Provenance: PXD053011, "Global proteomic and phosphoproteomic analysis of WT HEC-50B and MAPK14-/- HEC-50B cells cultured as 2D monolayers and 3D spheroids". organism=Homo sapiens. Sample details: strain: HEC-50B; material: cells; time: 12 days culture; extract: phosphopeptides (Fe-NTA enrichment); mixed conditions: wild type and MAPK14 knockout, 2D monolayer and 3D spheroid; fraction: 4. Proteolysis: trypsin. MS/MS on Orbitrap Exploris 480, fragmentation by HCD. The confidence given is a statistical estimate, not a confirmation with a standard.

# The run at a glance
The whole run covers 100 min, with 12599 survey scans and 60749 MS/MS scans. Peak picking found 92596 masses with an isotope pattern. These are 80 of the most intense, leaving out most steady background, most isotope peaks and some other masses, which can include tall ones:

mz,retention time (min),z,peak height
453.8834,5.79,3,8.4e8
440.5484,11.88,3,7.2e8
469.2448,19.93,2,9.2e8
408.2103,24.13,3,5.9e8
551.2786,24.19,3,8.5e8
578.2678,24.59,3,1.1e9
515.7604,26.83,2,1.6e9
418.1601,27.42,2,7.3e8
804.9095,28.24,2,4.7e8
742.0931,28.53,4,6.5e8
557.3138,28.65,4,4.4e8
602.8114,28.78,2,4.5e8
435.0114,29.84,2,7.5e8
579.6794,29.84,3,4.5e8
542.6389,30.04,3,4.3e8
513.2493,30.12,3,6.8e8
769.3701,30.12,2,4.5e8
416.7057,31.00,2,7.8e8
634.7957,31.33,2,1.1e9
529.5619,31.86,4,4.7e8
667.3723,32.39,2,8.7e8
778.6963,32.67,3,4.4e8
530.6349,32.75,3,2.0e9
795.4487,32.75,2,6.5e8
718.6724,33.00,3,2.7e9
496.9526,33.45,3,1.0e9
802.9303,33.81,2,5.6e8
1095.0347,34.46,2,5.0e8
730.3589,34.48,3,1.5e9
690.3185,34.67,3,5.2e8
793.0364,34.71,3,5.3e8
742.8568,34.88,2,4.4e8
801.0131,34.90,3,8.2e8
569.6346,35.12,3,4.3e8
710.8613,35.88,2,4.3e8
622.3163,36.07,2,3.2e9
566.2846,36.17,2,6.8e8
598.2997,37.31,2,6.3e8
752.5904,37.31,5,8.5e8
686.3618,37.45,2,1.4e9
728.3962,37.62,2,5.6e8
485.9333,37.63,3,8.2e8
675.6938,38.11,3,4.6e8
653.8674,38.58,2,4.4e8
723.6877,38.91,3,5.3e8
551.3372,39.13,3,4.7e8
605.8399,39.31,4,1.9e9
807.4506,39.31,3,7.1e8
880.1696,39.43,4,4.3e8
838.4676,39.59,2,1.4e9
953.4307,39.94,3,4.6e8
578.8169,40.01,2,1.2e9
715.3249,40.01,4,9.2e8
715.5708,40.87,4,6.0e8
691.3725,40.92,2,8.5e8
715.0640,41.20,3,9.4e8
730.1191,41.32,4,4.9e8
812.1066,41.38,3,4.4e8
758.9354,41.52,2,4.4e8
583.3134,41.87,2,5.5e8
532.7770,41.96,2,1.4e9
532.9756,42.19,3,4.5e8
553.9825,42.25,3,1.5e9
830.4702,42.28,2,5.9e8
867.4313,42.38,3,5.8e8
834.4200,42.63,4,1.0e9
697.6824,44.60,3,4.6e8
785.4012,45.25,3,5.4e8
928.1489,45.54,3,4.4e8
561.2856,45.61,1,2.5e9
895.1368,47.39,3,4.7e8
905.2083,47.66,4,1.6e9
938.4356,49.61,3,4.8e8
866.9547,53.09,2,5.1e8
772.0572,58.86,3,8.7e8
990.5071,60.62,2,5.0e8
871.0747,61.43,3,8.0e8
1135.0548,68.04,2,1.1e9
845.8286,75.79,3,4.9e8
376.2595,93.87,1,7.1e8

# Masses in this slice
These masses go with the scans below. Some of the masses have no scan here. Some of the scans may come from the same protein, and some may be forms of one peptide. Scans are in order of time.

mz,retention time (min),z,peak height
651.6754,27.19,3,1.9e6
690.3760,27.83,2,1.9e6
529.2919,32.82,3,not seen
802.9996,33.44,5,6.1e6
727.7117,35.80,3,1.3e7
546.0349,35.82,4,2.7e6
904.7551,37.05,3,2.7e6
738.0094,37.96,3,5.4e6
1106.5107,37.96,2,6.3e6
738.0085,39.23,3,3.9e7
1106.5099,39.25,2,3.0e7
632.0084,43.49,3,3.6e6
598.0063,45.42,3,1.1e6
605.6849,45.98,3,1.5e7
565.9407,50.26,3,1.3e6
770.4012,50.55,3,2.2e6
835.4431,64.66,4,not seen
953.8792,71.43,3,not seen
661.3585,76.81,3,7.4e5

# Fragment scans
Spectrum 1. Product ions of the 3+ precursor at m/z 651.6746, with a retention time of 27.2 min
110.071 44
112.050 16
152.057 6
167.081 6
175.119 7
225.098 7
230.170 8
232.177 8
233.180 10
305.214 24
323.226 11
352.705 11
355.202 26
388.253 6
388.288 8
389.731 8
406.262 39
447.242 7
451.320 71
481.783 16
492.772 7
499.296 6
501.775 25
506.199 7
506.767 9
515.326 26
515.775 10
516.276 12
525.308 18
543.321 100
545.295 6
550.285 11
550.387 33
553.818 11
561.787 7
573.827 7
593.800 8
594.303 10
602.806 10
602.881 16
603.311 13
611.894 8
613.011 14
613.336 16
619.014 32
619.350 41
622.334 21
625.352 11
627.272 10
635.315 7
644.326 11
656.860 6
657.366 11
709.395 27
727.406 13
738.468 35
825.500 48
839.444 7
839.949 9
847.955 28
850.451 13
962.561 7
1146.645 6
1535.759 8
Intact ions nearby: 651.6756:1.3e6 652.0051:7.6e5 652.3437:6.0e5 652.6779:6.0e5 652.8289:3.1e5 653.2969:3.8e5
Putative IDs: {"[+304.2071]-THPS[+79.9663]PSHSSTVK[+304.2071]": "90%", "[+304.2071]-THPSPS[+79.9663]HSSTVK[+304.2071]": "10%"}
These differ only in where the modification sits.
Protein: THO complex subunit 2 (THOC2, Q8NI27)
Annotation for the first candidate: 543.321 (b2); 451.320 (y1); 825.500 (y5); 110.071 (imm. H); 619.350 (parent-H3PO4³⁺+i); 406.262 (b1); 738.468 (y4); 550.387 (y2); 619.014 (parent-H3PO4³⁺); 709.395 (b4-H3PO4); 515.326 (a2); 355.202 (b4-H3PO4²⁺); 305.214 (intact tag); 481.783 (y6²⁺); 603.311 (b9-H3PO4²⁺+i); 516.276 (b7-H3PO4²⁺+i); 602.806 (b9-H3PO4²⁺); 515.775 (b7-H3PO4²⁺); 573.827 (y8²⁺); 225.098 (internal SH); 447.242 (b6-H3PO4²⁺); 962.561 (y6); 1146.645 (y8); 656.860 (y10-H3PO4²⁺)

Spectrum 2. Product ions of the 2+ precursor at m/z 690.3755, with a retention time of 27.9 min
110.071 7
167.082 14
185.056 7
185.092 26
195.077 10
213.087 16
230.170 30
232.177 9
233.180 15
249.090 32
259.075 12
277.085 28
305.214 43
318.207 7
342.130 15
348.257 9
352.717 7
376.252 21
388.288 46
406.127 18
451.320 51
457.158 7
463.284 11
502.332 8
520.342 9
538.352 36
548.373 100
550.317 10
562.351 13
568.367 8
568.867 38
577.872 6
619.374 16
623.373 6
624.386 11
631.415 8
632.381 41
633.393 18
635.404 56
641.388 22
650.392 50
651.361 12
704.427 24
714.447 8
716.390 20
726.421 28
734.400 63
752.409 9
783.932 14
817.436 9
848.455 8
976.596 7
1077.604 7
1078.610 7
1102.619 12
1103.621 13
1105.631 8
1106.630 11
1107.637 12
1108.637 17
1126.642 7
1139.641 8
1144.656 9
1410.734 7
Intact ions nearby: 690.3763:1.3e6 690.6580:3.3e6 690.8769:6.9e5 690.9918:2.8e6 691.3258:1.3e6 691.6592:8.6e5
Putative IDs: {"[+304.2071]-ASSTT[+79.9663]PK[+304.2071]": "98%"}
Protein: THO complex subunit 2 (THOC2, Q8NI27)
Annotation: 548.373 (y2); 734.400 (b5-H3PO4); 451.320 (y1); 305.214 (intact tag); 641.388 (parent-H3PO4²⁺); 376.252 (b1); 651.361 (b4); 463.284 (b2); 550.317 (b3); 348.257 (a1); 631.415 (y3-H3PO4); 623.373 (a4)

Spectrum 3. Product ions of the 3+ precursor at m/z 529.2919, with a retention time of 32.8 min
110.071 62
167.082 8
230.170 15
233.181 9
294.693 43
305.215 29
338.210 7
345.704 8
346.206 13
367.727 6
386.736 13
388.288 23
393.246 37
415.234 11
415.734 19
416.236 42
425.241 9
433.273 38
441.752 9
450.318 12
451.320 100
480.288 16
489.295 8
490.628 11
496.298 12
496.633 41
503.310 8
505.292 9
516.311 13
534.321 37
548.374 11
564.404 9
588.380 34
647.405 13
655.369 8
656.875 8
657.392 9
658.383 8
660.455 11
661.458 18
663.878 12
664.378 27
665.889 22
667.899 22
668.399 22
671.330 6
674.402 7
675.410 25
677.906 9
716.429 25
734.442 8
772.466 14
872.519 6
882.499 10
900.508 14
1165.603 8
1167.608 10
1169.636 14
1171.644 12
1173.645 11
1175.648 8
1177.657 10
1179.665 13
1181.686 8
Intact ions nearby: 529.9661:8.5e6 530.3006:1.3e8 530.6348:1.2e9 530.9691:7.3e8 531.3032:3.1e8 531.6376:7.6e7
Putative IDs: {"[+304.2071]-QTLS[+79.9663]PSHK[+304.2071]": "99%"}
Protein: Zinc finger C2HC domain-containing protein 1A (ZC2HC1A, Q96GY0)
Annotation: 451.320 (y1); 110.071 (imm. H); 294.693 (y2²⁺); 496.633 (parent-H3PO4³⁺); 433.273 (b1); 534.321 (b2); 588.380 (y2); 305.215 (intact tag); 675.410 (y3); 716.429 (b4-H3PO4); 900.508 (b6-H3PO4); 772.466 (y4); 516.311 (b2-H2O); 386.736 (y4²⁺); 647.405 (b3); 658.383 (y3-NH3); 338.210 (y3²⁺)

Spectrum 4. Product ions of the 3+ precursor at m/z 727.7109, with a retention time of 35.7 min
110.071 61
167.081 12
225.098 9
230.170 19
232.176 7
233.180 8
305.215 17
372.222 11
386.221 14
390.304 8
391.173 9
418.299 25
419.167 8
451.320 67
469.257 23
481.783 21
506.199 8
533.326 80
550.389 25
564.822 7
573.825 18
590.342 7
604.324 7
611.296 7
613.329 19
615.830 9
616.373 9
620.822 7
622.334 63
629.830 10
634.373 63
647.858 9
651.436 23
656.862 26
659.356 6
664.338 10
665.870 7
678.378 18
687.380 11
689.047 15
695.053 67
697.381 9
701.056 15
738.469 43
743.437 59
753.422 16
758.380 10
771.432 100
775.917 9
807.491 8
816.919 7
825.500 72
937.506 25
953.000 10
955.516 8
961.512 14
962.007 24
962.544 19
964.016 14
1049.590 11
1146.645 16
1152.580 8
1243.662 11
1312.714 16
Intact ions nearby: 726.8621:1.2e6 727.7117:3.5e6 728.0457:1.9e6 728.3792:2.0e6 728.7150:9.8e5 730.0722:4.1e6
Relative to scan 1, this peptide measures about 228.11 Da heavier. Shared peaks include scan 1's y1, y2, y4, y5, y6²⁺, y8 and y8²⁺. Shifted by that mass: scan 1's b1 to 634.373 (b3 here), b2 to 771.432 (b4 here).
Putative IDs: {"[+304.2071]-IDTHPS[+79.9663]PSHSSTVK[+304.2071]": "99%"}
Protein: THO complex subunit 2 (THOC2, Q8NI27)
Annotation: 771.432 (b4); 533.326 (b2); 825.500 (y5); 695.053 (parent-H3PO4³⁺); 451.320 (y1); 634.373 (b3); 110.071 (imm. H); 743.437 (a4); 738.469 (y4); 656.862 (y10-H3PO4²⁺); 937.506 (b6-H3PO4); 550.389 (y2); 418.299 (b1); 651.436 (y3); 469.257 (b6-H3PO4²⁺); 481.783 (y6²⁺); 573.825 (y8²⁺); 305.215 (intact tag); 1146.645 (y8); 1312.714 (y10-H3PO4); 753.422 (b4-H2O); 386.221 (b4²⁺); 1049.590 (y7); 629.830 (b9-H3PO4²⁺); 775.917 (y12-H3PO4²⁺); 225.098 (internal SH); 390.304 (a1); 807.491 (y5-H2O); 816.919 (b13-H3PO4²⁺); 564.822 (y8-H2O²⁺)

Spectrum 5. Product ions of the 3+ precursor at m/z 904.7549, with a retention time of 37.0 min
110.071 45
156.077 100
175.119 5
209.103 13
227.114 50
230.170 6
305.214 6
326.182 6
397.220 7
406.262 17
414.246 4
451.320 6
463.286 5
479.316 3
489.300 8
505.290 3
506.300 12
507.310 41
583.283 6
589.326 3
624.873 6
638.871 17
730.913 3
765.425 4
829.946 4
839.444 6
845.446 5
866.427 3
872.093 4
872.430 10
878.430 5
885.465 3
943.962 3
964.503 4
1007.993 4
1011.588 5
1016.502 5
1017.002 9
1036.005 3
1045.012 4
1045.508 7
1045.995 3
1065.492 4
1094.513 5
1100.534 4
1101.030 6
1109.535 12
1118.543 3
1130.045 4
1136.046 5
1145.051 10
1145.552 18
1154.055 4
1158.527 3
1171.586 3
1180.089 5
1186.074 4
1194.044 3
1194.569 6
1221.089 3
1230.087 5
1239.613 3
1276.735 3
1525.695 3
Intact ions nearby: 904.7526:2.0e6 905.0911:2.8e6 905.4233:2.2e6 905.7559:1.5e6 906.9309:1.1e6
Putative IDs: {"[+304.2071]-TTPPPGRPPAPSS[+79.9663]EEEDGEAVAH": "90%", "[+304.2071]-TTPPPGRPPAPS[+79.9663]SEEEDGEAVAH": "10%"}
These differ only in where the modification sits.
Protein: Protein LRATD2 (LRATD2, Q96KN1)
Annotation for the first candidate: 156.077 (y1); 227.114 (y2); 110.071 (imm. H); 507.310 (b2); 1145.552 (b20-H3PO4²⁺+i); 638.871 (b10²⁺); 406.262 (b1); 209.103 (y2-H2O); 1109.535 (b19-H3PO4²⁺); 506.300 (b7²⁺); 1145.051 (b20-H3PO4²⁺); 872.430 (parent-H3PO4³⁺+i); 1017.002 (b17-H3PO4²⁺+i); 489.300 (b2-H2O); 1045.508 (b18-H3PO4²⁺+i); 397.220 (y4); 305.214 (intact tag); 326.182 (y3); 583.283 (y6); 1016.502 (b17-H3PO4²⁺); 1011.588 (b7); 872.093 (parent-H3PO4³⁺); 765.425 (b13-H3PO4²⁺); 829.946 (b14-H3PO4²⁺); 1065.492 (b17²⁺); 1045.012 (b18-H3PO4²⁺); 505.290 (internal PPPGR); 1158.527 (b19²⁺); 1276.735 (b10); 479.316 (a2); 730.913 (b12²⁺); 1194.044 (b20²⁺)

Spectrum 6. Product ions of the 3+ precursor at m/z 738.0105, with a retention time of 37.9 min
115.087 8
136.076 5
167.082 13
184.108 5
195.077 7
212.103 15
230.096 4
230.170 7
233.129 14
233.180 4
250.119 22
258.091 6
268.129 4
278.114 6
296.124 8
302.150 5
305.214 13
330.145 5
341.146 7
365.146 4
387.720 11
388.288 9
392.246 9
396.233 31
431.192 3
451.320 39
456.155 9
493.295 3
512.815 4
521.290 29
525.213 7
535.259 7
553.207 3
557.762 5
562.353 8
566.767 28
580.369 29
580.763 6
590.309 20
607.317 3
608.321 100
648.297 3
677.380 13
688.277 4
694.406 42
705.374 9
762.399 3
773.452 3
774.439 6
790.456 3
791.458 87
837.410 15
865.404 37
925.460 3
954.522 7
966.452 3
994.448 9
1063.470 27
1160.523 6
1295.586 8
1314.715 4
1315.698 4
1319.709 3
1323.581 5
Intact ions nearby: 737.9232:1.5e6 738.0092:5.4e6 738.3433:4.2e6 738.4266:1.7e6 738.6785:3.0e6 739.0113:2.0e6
Putative IDs: {"[+304.2071]-SESPC[+57.0215]ES[+79.9663]PYPNEK[+304.2071]": "99%"}
Protein: THO complex subunit 2 (THOC2, Q8NI27)
Annotation: 608.321 (b3); 791.458 (y4); 694.406 (y3); 451.320 (y1); 865.404 (b5); 396.233 (y4²⁺); 580.369 (y2); 521.290 (b2); 1063.470 (b7-H3PO4); 590.309 (b3-H2O); 837.410 (a5); 212.103 (internal PN); 677.380 (y3-NH3); 305.214 (intact tag); 387.720 (y4-NH3²⁺); 705.374 (b4); 392.246 (b1); 994.448 (b6); 562.353 (y2-H2O); 954.522 (y5); 341.146 (internal PNE); 774.439 (y4-NH3); 258.091 (internal PC[+57.0215]); 1160.523 (b8-H3PO4); 1323.581 (b9-H3PO4); 136.076 (imm. Y); 184.108 (internal PN-CO); 230.096 (internal PC[+57.0215]-CO); 966.452 (a6); 493.295 (a2); 773.452 (y4-H2O)

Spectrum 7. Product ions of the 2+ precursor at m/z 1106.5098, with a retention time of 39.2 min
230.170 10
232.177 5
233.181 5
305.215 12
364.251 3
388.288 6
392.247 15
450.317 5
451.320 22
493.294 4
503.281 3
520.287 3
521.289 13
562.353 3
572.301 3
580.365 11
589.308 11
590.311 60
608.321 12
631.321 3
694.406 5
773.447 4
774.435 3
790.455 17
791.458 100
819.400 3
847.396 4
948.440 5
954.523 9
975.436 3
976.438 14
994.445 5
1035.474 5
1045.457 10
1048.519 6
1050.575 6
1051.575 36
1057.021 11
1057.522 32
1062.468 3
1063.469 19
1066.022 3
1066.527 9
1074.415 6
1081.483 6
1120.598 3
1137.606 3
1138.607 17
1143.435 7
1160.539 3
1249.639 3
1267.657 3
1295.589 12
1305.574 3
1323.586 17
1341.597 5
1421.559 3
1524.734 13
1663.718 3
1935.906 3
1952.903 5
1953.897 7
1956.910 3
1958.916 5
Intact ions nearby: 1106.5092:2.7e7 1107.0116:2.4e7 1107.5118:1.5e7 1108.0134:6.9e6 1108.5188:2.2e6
The same neutral mass as scan 6, in a different charge state. A modification may sit on another residue here, which would move the fragments between the two sites. Shared peaks include that scan's b1, b2, y1, y2, y3, y4 and y5.
Putative IDs: {"[+304.2071]-SES[+79.9663]PC[+57.0215]ESPYPNEK[+304.2071]": "99%"}
Protein: THO complex subunit 2 (THOC2, Q8NI27)
Annotation: 791.458 (y4); 590.311 (b3-H3PO4); 1051.575 (y6); 1057.522 (parent-H3PO4²⁺); 451.320 (y1); 1063.469 (b7-H3PO4); 1138.607 (y7); 1323.586 (b9-H3PO4); 392.247 (b1); 976.438 (b6-H3PO4); 521.289 (b2); 1524.734 (y10); 305.215 (intact tag); 580.365 (y2); 954.523 (y5); 1143.435 (b7-H2O); 1074.415 (b6); 694.406 (y3); 773.447 (y4-H2O); 847.396 (b5-H3PO4); 493.294 (a2); 774.435 (y4-NH3); 1267.657 (y8); 364.251 (a1); 1421.559 (b9); 1249.639 (y8-H2O); 1120.598 (y7-H2O); 1663.718 (b12-H3PO4); 562.353 (y2-H2O); 503.281 (b2-H2O)

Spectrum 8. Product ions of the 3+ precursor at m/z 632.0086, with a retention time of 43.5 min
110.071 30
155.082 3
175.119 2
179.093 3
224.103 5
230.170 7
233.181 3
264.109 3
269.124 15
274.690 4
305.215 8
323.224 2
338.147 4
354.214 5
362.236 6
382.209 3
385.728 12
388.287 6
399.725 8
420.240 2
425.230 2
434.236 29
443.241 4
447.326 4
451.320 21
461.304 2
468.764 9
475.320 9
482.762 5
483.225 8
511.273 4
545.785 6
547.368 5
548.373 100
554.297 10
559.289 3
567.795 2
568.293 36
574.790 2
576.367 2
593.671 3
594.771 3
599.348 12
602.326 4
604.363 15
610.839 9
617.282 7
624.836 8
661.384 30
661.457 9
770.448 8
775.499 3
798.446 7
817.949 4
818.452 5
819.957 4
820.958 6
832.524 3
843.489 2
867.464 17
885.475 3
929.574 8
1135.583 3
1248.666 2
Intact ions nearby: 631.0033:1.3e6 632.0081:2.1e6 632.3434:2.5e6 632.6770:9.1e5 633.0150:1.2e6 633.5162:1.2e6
Putative IDs: {"[+304.2071]-GIEGHS[+79.9663]PGNLPK[+304.2071]": "99%"}
Protein: Zinc finger C2HC domain-containing protein 1A (ZC2HC1A, Q96GY0)
Annotation: 548.373 (y2); 568.293 (b9-H3PO4²⁺); 661.384 (b4); 110.071 (imm. H); 434.236 (b6-H3PO4²⁺); 451.320 (y1); 867.464 (b6-H3PO4); 269.124 (internal PGN); 604.363 (b3); 599.348 (parent-H3PO4³⁺); 661.457 (y3); 475.320 (b2); 929.574 (y6); 305.215 (intact tag); 624.836 (b10-H3PO4²⁺); 770.448 (a5); 483.225 (b6²⁺); 399.725 (b5²⁺); 617.282 (b9²⁺); 798.446 (b5); 362.236 (b1); 482.762 (b7-H3PO4²⁺); 447.326 (a2); 511.273 (b8-H3PO4²⁺); 274.690 (y2²⁺); 1135.583 (b9-H3PO4); 155.082 (internal PG); 832.524 (y5); 775.499 (y4); 382.209 (internal PGNL); 1248.666 (b10-H3PO4); 576.367 (a3)

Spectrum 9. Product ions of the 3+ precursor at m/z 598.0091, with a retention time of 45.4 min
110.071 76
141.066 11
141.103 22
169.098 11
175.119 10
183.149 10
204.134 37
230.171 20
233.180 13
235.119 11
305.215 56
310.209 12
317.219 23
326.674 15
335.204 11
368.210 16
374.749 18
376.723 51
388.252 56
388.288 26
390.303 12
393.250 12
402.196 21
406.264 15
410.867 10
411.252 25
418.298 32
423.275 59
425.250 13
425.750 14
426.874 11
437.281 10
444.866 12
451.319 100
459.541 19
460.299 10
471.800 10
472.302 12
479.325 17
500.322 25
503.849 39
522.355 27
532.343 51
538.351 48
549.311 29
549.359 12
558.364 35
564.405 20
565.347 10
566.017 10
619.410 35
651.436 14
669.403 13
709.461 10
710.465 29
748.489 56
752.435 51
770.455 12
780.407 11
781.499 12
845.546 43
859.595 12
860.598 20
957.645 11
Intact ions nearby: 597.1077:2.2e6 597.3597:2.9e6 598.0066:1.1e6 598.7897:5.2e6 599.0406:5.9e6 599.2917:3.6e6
Putative IDs: {"[+304.2071]-INHT[+79.9663]PPPLSK[+304.2071]": "99%"}
Protein: THO complex subunit 2 (THOC2, Q8NI27)
Annotation: 451.319 (y1); 110.071 (imm. H); 423.275 (y5²⁺); 748.489 (y4); 305.215 (intact tag); 376.723 (b4-H3PO4²⁺); 532.343 (b2); 752.435 (b4-H3PO4); 538.351 (y2); 845.546 (y5); 418.298 (b1); 317.219 (y3-H2O²⁺); 374.749 (y4²⁺); 651.436 (y3); 669.403 (b3); 425.250 (b5-H3PO4²⁺); 472.302 (y6²⁺+i); 390.303 (a1); 335.204 (b3²⁺); 471.800 (y6²⁺); 565.347 (parent-H3PO4³⁺)

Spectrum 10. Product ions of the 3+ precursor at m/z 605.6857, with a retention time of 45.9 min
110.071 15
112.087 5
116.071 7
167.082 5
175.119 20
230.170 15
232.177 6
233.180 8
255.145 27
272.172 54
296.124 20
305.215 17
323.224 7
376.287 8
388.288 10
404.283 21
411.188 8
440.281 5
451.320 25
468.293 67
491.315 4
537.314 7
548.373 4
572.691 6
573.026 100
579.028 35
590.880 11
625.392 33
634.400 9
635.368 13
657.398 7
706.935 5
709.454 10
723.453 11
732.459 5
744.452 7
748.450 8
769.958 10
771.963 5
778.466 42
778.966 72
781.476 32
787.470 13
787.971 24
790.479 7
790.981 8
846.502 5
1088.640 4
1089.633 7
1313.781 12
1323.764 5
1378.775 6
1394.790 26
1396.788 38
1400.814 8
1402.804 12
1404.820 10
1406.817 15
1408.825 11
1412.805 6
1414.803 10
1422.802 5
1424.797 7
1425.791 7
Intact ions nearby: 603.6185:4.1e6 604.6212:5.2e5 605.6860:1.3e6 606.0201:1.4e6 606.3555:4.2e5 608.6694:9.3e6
Putative IDs: {"[+304.2071]-VSGSLK[+304.2071]S[+79.9663]PVPR": "99%"}
Protein: THO complex subunit 2 (THOC2, Q8NI27)
Annotation: 573.026 (parent-H3PO4³⁺); 468.293 (y4); 272.172 (y2); 625.392 (b7-H3PO4²⁺); 255.145 (y2-NH3); 404.283 (b1); 175.119 (y1); 305.215 (intact tag); 635.368 (b4); 1313.781 (y10-H3PO4); 723.453 (b9-H3PO4²⁺); 590.880 (b6²⁺); 748.450 (b5); 376.287 (a1); 537.314 (y5-H3PO4); 657.398 (y10-H3PO4²⁺); 112.087 (imm. R-NH3); 491.315 (b2)

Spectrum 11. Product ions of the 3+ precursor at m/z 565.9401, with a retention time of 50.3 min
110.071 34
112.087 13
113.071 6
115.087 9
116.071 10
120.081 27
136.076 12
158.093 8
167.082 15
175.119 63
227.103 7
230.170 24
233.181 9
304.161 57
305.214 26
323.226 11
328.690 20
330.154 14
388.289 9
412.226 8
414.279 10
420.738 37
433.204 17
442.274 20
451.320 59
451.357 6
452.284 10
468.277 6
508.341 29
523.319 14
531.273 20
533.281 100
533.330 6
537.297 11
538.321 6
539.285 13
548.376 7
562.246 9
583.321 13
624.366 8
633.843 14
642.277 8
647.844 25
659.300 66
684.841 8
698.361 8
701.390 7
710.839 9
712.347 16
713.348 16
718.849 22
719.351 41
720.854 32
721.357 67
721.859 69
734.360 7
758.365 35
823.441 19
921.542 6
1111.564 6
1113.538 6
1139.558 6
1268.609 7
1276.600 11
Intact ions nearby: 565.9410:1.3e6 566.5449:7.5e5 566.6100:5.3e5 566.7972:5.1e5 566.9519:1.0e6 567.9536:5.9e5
Putative IDs: {"[+304.2071]-YS[+79.9663]FRVPEEER": "99%"}
Protein: Serine/threonine-protein kinase MRCK alpha (CDC42BPA, Q5VT25)
Annotation: 533.281 (parent-H3PO4³⁺); 659.300 (y5); 175.119 (y1); 304.161 (y2); 420.738 (b4-H3PO4²⁺); 758.365 (y6); 120.081 (imm. F); 305.214 (intact tag); 647.844 (b8-H3PO4²⁺); 531.273 (y8²⁺); 433.204 (y3); 330.154 (y5²⁺); 583.321 (b7-H3PO4²⁺); 112.087 (imm. R-NH3); 136.076 (imm. Y); 537.297 (b2-H3PO4); 562.246 (y4); 642.277 (y5-NH3); 158.093 (y1-NH3); 227.103 (internal PE); 468.277 (b1)

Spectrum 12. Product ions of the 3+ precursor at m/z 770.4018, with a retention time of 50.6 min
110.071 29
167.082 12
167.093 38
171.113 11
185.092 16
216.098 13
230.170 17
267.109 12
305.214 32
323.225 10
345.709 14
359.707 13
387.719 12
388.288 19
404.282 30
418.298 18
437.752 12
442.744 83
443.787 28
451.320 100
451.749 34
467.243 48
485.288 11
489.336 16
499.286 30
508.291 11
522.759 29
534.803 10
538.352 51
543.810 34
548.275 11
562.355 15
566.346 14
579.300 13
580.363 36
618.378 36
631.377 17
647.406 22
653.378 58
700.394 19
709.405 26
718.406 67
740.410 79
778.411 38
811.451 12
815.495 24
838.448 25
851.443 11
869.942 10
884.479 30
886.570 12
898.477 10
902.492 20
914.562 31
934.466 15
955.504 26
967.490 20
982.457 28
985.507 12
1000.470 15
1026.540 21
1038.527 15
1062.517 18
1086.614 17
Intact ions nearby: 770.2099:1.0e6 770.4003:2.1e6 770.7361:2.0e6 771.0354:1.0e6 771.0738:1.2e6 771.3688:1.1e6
Putative IDs: {"[+304.2071]-VSASS[+79.9663]PSLAVASQSDSK[+304.2071]": "55%", "[+304.2071]-VSAS[+79.9663]SPSLAVASQSDSK[+304.2071]": "40%"}
These differ only in where the modification sits.
Protein: Glucocorticoid receptor (NR3C1, P04150)
Annotation for the first candidate: 451.320 (y1); 740.410 (y4); 718.406 (b5-H3PO4); 653.378 (y3); 538.352 (y2); 305.214 (intact tag); 404.282 (b1); 982.457 (b7-H2O); 955.504 (y6); 1026.540 (y7); 902.492 (b7-H3PO4); 631.377 (b4-H2O); 1086.614 (b9-H3PO4); 562.355 (b3); 1000.470 (b7); 851.443 (y5-NH3)

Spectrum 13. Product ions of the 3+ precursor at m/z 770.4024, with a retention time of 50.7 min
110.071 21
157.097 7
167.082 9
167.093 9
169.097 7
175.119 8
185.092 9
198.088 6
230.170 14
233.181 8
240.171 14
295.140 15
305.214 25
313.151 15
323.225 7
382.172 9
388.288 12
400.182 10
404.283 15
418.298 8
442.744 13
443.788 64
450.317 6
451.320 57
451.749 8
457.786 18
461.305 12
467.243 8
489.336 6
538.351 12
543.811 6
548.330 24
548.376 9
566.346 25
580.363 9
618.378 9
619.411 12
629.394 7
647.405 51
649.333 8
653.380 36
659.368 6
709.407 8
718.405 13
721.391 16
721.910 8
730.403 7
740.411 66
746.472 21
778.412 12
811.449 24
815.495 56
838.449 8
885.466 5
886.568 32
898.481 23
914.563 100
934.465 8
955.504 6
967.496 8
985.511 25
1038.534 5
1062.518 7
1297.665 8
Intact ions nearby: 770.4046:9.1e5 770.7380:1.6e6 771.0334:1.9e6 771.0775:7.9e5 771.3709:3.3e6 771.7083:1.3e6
Putative IDs: {"[+304.2071]-VSASS[+79.9663]PSLAVASQSDSK[+304.2071]": "60%", "[+304.2071]-VSAS[+79.9663]SPSLAVASQSDSK[+304.2071]": "20%"}
These differ only in where the modification sits.
Protein: Glucocorticoid receptor (NR3C1, P04150), if the peptide is right
Annotation for the first candidate: 740.411 (y4); 451.320 (y1); 653.380 (y3); 305.214 (intact tag); 404.283 (b1); 718.405 (b5-H3PO4); 538.351 (y2); 955.504 (y6)

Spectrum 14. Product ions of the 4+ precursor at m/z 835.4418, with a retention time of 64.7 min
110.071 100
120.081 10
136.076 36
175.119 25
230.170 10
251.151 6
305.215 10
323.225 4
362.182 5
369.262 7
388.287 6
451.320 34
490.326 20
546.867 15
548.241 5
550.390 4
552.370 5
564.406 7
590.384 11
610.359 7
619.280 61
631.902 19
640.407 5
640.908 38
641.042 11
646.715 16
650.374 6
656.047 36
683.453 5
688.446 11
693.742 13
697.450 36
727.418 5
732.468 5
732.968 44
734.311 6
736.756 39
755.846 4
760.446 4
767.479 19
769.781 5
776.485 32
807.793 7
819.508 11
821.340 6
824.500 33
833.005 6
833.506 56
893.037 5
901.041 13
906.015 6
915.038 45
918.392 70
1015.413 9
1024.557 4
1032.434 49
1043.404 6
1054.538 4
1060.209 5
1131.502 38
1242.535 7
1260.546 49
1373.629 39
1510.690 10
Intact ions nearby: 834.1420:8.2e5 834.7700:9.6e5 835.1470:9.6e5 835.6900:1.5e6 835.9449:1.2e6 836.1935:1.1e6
Putative IDs: {"[+304.2071]-K[+304.2071]IEISTIASNYHLEVNPSDAGNSDR": "99%"}
Protein: Replication factor C subunit 3 (RFC3, P40938)
Annotation: 110.071 (imm. H); 918.392 (y9); 619.280 (y6); 833.506 (b10²⁺); 1032.434 (y10); 1260.546 (y12); 915.038 (b11²⁺); 732.968 (b8²⁺); 1373.629 (y13); 736.756 (b14³⁺); 640.908 (b6²⁺); 1131.502 (y11); 136.076 (imm. Y); 656.047 (b12³⁺); 697.450 (b7²⁺); 824.500 (b10-H2O²⁺); 776.485 (b9²⁺); 175.119 (y1); 490.326 (b3²⁺); 767.479 (b9-H2O²⁺); 631.902 (b6-H2O²⁺); 546.867 (b4²⁺); 693.742 (b13³⁺); 688.446 (b7-H2O²⁺); 590.384 (b5²⁺); 305.215 (intact tag); 1510.690 (y14); 1015.413 (y10-NH3); 807.793 (b16³⁺); 369.262 (b1²⁺); 1242.535 (y12-H2O); 821.340 (y8); 251.151 (internal HL); 734.311 (y7); 769.781 (b15³⁺); 548.241 (y5); 755.846 (y14²⁺)

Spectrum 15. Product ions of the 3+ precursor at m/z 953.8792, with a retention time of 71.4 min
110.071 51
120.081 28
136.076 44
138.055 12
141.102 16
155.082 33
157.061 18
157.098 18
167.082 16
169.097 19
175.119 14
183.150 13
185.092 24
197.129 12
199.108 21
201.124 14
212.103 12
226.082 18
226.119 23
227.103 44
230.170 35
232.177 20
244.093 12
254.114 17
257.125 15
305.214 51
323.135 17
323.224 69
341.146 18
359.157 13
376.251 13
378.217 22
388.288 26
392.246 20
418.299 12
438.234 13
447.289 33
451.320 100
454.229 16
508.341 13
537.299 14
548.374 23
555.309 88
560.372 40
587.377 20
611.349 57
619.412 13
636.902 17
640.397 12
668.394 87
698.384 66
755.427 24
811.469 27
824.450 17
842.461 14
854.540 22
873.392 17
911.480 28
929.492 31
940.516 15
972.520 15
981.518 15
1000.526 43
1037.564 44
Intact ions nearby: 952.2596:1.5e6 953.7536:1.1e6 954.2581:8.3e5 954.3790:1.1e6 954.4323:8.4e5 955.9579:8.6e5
Putative IDs: no reliable match

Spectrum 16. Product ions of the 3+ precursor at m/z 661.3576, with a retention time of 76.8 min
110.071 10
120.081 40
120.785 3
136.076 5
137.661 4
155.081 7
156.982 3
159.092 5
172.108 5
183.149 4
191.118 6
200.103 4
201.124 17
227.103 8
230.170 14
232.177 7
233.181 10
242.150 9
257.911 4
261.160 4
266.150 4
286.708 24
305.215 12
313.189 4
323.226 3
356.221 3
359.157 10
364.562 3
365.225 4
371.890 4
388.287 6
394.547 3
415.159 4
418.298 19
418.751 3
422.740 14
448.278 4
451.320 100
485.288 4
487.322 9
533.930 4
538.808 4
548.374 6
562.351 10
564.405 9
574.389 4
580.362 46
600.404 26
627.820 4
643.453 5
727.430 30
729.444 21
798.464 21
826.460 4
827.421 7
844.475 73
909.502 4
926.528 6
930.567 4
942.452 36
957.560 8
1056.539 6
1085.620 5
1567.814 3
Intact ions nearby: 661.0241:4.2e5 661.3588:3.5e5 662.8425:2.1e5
Putative IDs: {"[+304.2071]-IS[+79.9663]LEDIQAFEK[+304.2071] isolated at M+1": "99%"}
Protein: DnaJ homolog subfamily C member 9 (DNAJC9, Q8WXX5)
Annotation: 451.320 (y1); 844.475 (b5-H3PO4); 580.362 (y2); 120.081 (imm. F); 942.452 (b5); 727.430 (y3); 600.404 (b3-H3PO4); 798.464 (y4); 729.444 (b4-H3PO4); 418.298 (b1); 305.215 (intact tag); 562.351 (y2-H2O); 242.150 (internal IQ); 487.322 (b2-H3PO4); 957.560 (b6-H3PO4); 827.421 (b4); 926.528 (y5); 172.108 (internal QA-CO); 1085.620 (b7-H3PO4); 200.103 (internal QA); 909.502 (y5-NH3); 313.189 (internal IQA)

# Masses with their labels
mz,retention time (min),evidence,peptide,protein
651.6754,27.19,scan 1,[+304.2071]-THPS[+79.9663]PSHSSTVK[+304.2071] (site uncertain),THOC2
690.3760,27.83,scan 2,[+304.2071]-ASSTT[+79.9663]PK[+304.2071],THOC2
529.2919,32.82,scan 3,[+304.2071]-QTLS[+79.9663]PSHK[+304.2071],ZC2HC1A
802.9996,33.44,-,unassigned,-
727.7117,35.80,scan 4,[+304.2071]-IDTHPS[+79.9663]PSHSSTVK[+304.2071],THOC2
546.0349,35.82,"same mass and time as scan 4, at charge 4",[+304.2071]-IDTHPS[+79.9663]PSHSSTVK[+304.2071],THOC2
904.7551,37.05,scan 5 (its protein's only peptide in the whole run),[+304.2071]-TTPPPGRPPAPSS[+79.9663]EEEDGEAVAH (site uncertain),LRATD2 (rests on one peptide)
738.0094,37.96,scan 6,[+304.2071]-SESPC[+57.0215]ES[+79.9663]PYPNEK[+304.2071],THOC2
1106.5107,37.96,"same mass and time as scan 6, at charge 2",[+304.2071]-SESPC[+57.0215]ES[+79.9663]PYPNEK[+304.2071],THOC2
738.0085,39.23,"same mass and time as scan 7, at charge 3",[+304.2071]-SES[+79.9663]PC[+57.0215]ESPYPNEK[+304.2071],THOC2
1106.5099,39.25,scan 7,[+304.2071]-SES[+79.9663]PC[+57.0215]ESPYPNEK[+304.2071],THOC2
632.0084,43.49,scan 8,[+304.2071]-GIEGHS[+79.9663]PGNLPK[+304.2071],ZC2HC1A
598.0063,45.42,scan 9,[+304.2071]-INHT[+79.9663]PPPLSK[+304.2071],THOC2
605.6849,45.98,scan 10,[+304.2071]-VSGSLK[+304.2071]S[+79.9663]PVPR,THOC2
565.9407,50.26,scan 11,[+304.2071]-YS[+79.9663]FRVPEEER,CDC42BPA
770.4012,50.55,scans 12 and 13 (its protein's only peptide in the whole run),[+304.2071]-VSASS[+79.9663]PSLAVASQSDSK[+304.2071] (uncertain),"NR3C1, if the peptide is right (rests on one peptide)"
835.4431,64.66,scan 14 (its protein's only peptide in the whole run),[+304.2071]-K[+304.2071]IEISTIASNYHLEVNPSDAGNSDR,RFC3 (rests on one peptide)
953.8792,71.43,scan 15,unassigned,-
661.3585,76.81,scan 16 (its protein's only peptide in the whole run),[+304.2071]-IS[+79.9663]LEDIQAFEK[+304.2071] isolated at M+1,DNAJC9 (rests on one peptide)

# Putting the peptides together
- Scans 1, 2, 4, 6, 7, 9 and 10: 6 peptides of THO complex subunit 2 (THOC2, Q8NI27). These scans cover residues 1244-1250, 1387-1397, 1412-1425, 1440-1449 and 1514-1526 of its 1593 residues.
- Scans 3 and 8: 2 peptides of Zinc finger C2HC domain-containing protein 1A (ZC2HC1A, Q96GY0). These scans cover residues 220-227 and 287-298 of its 325 residues.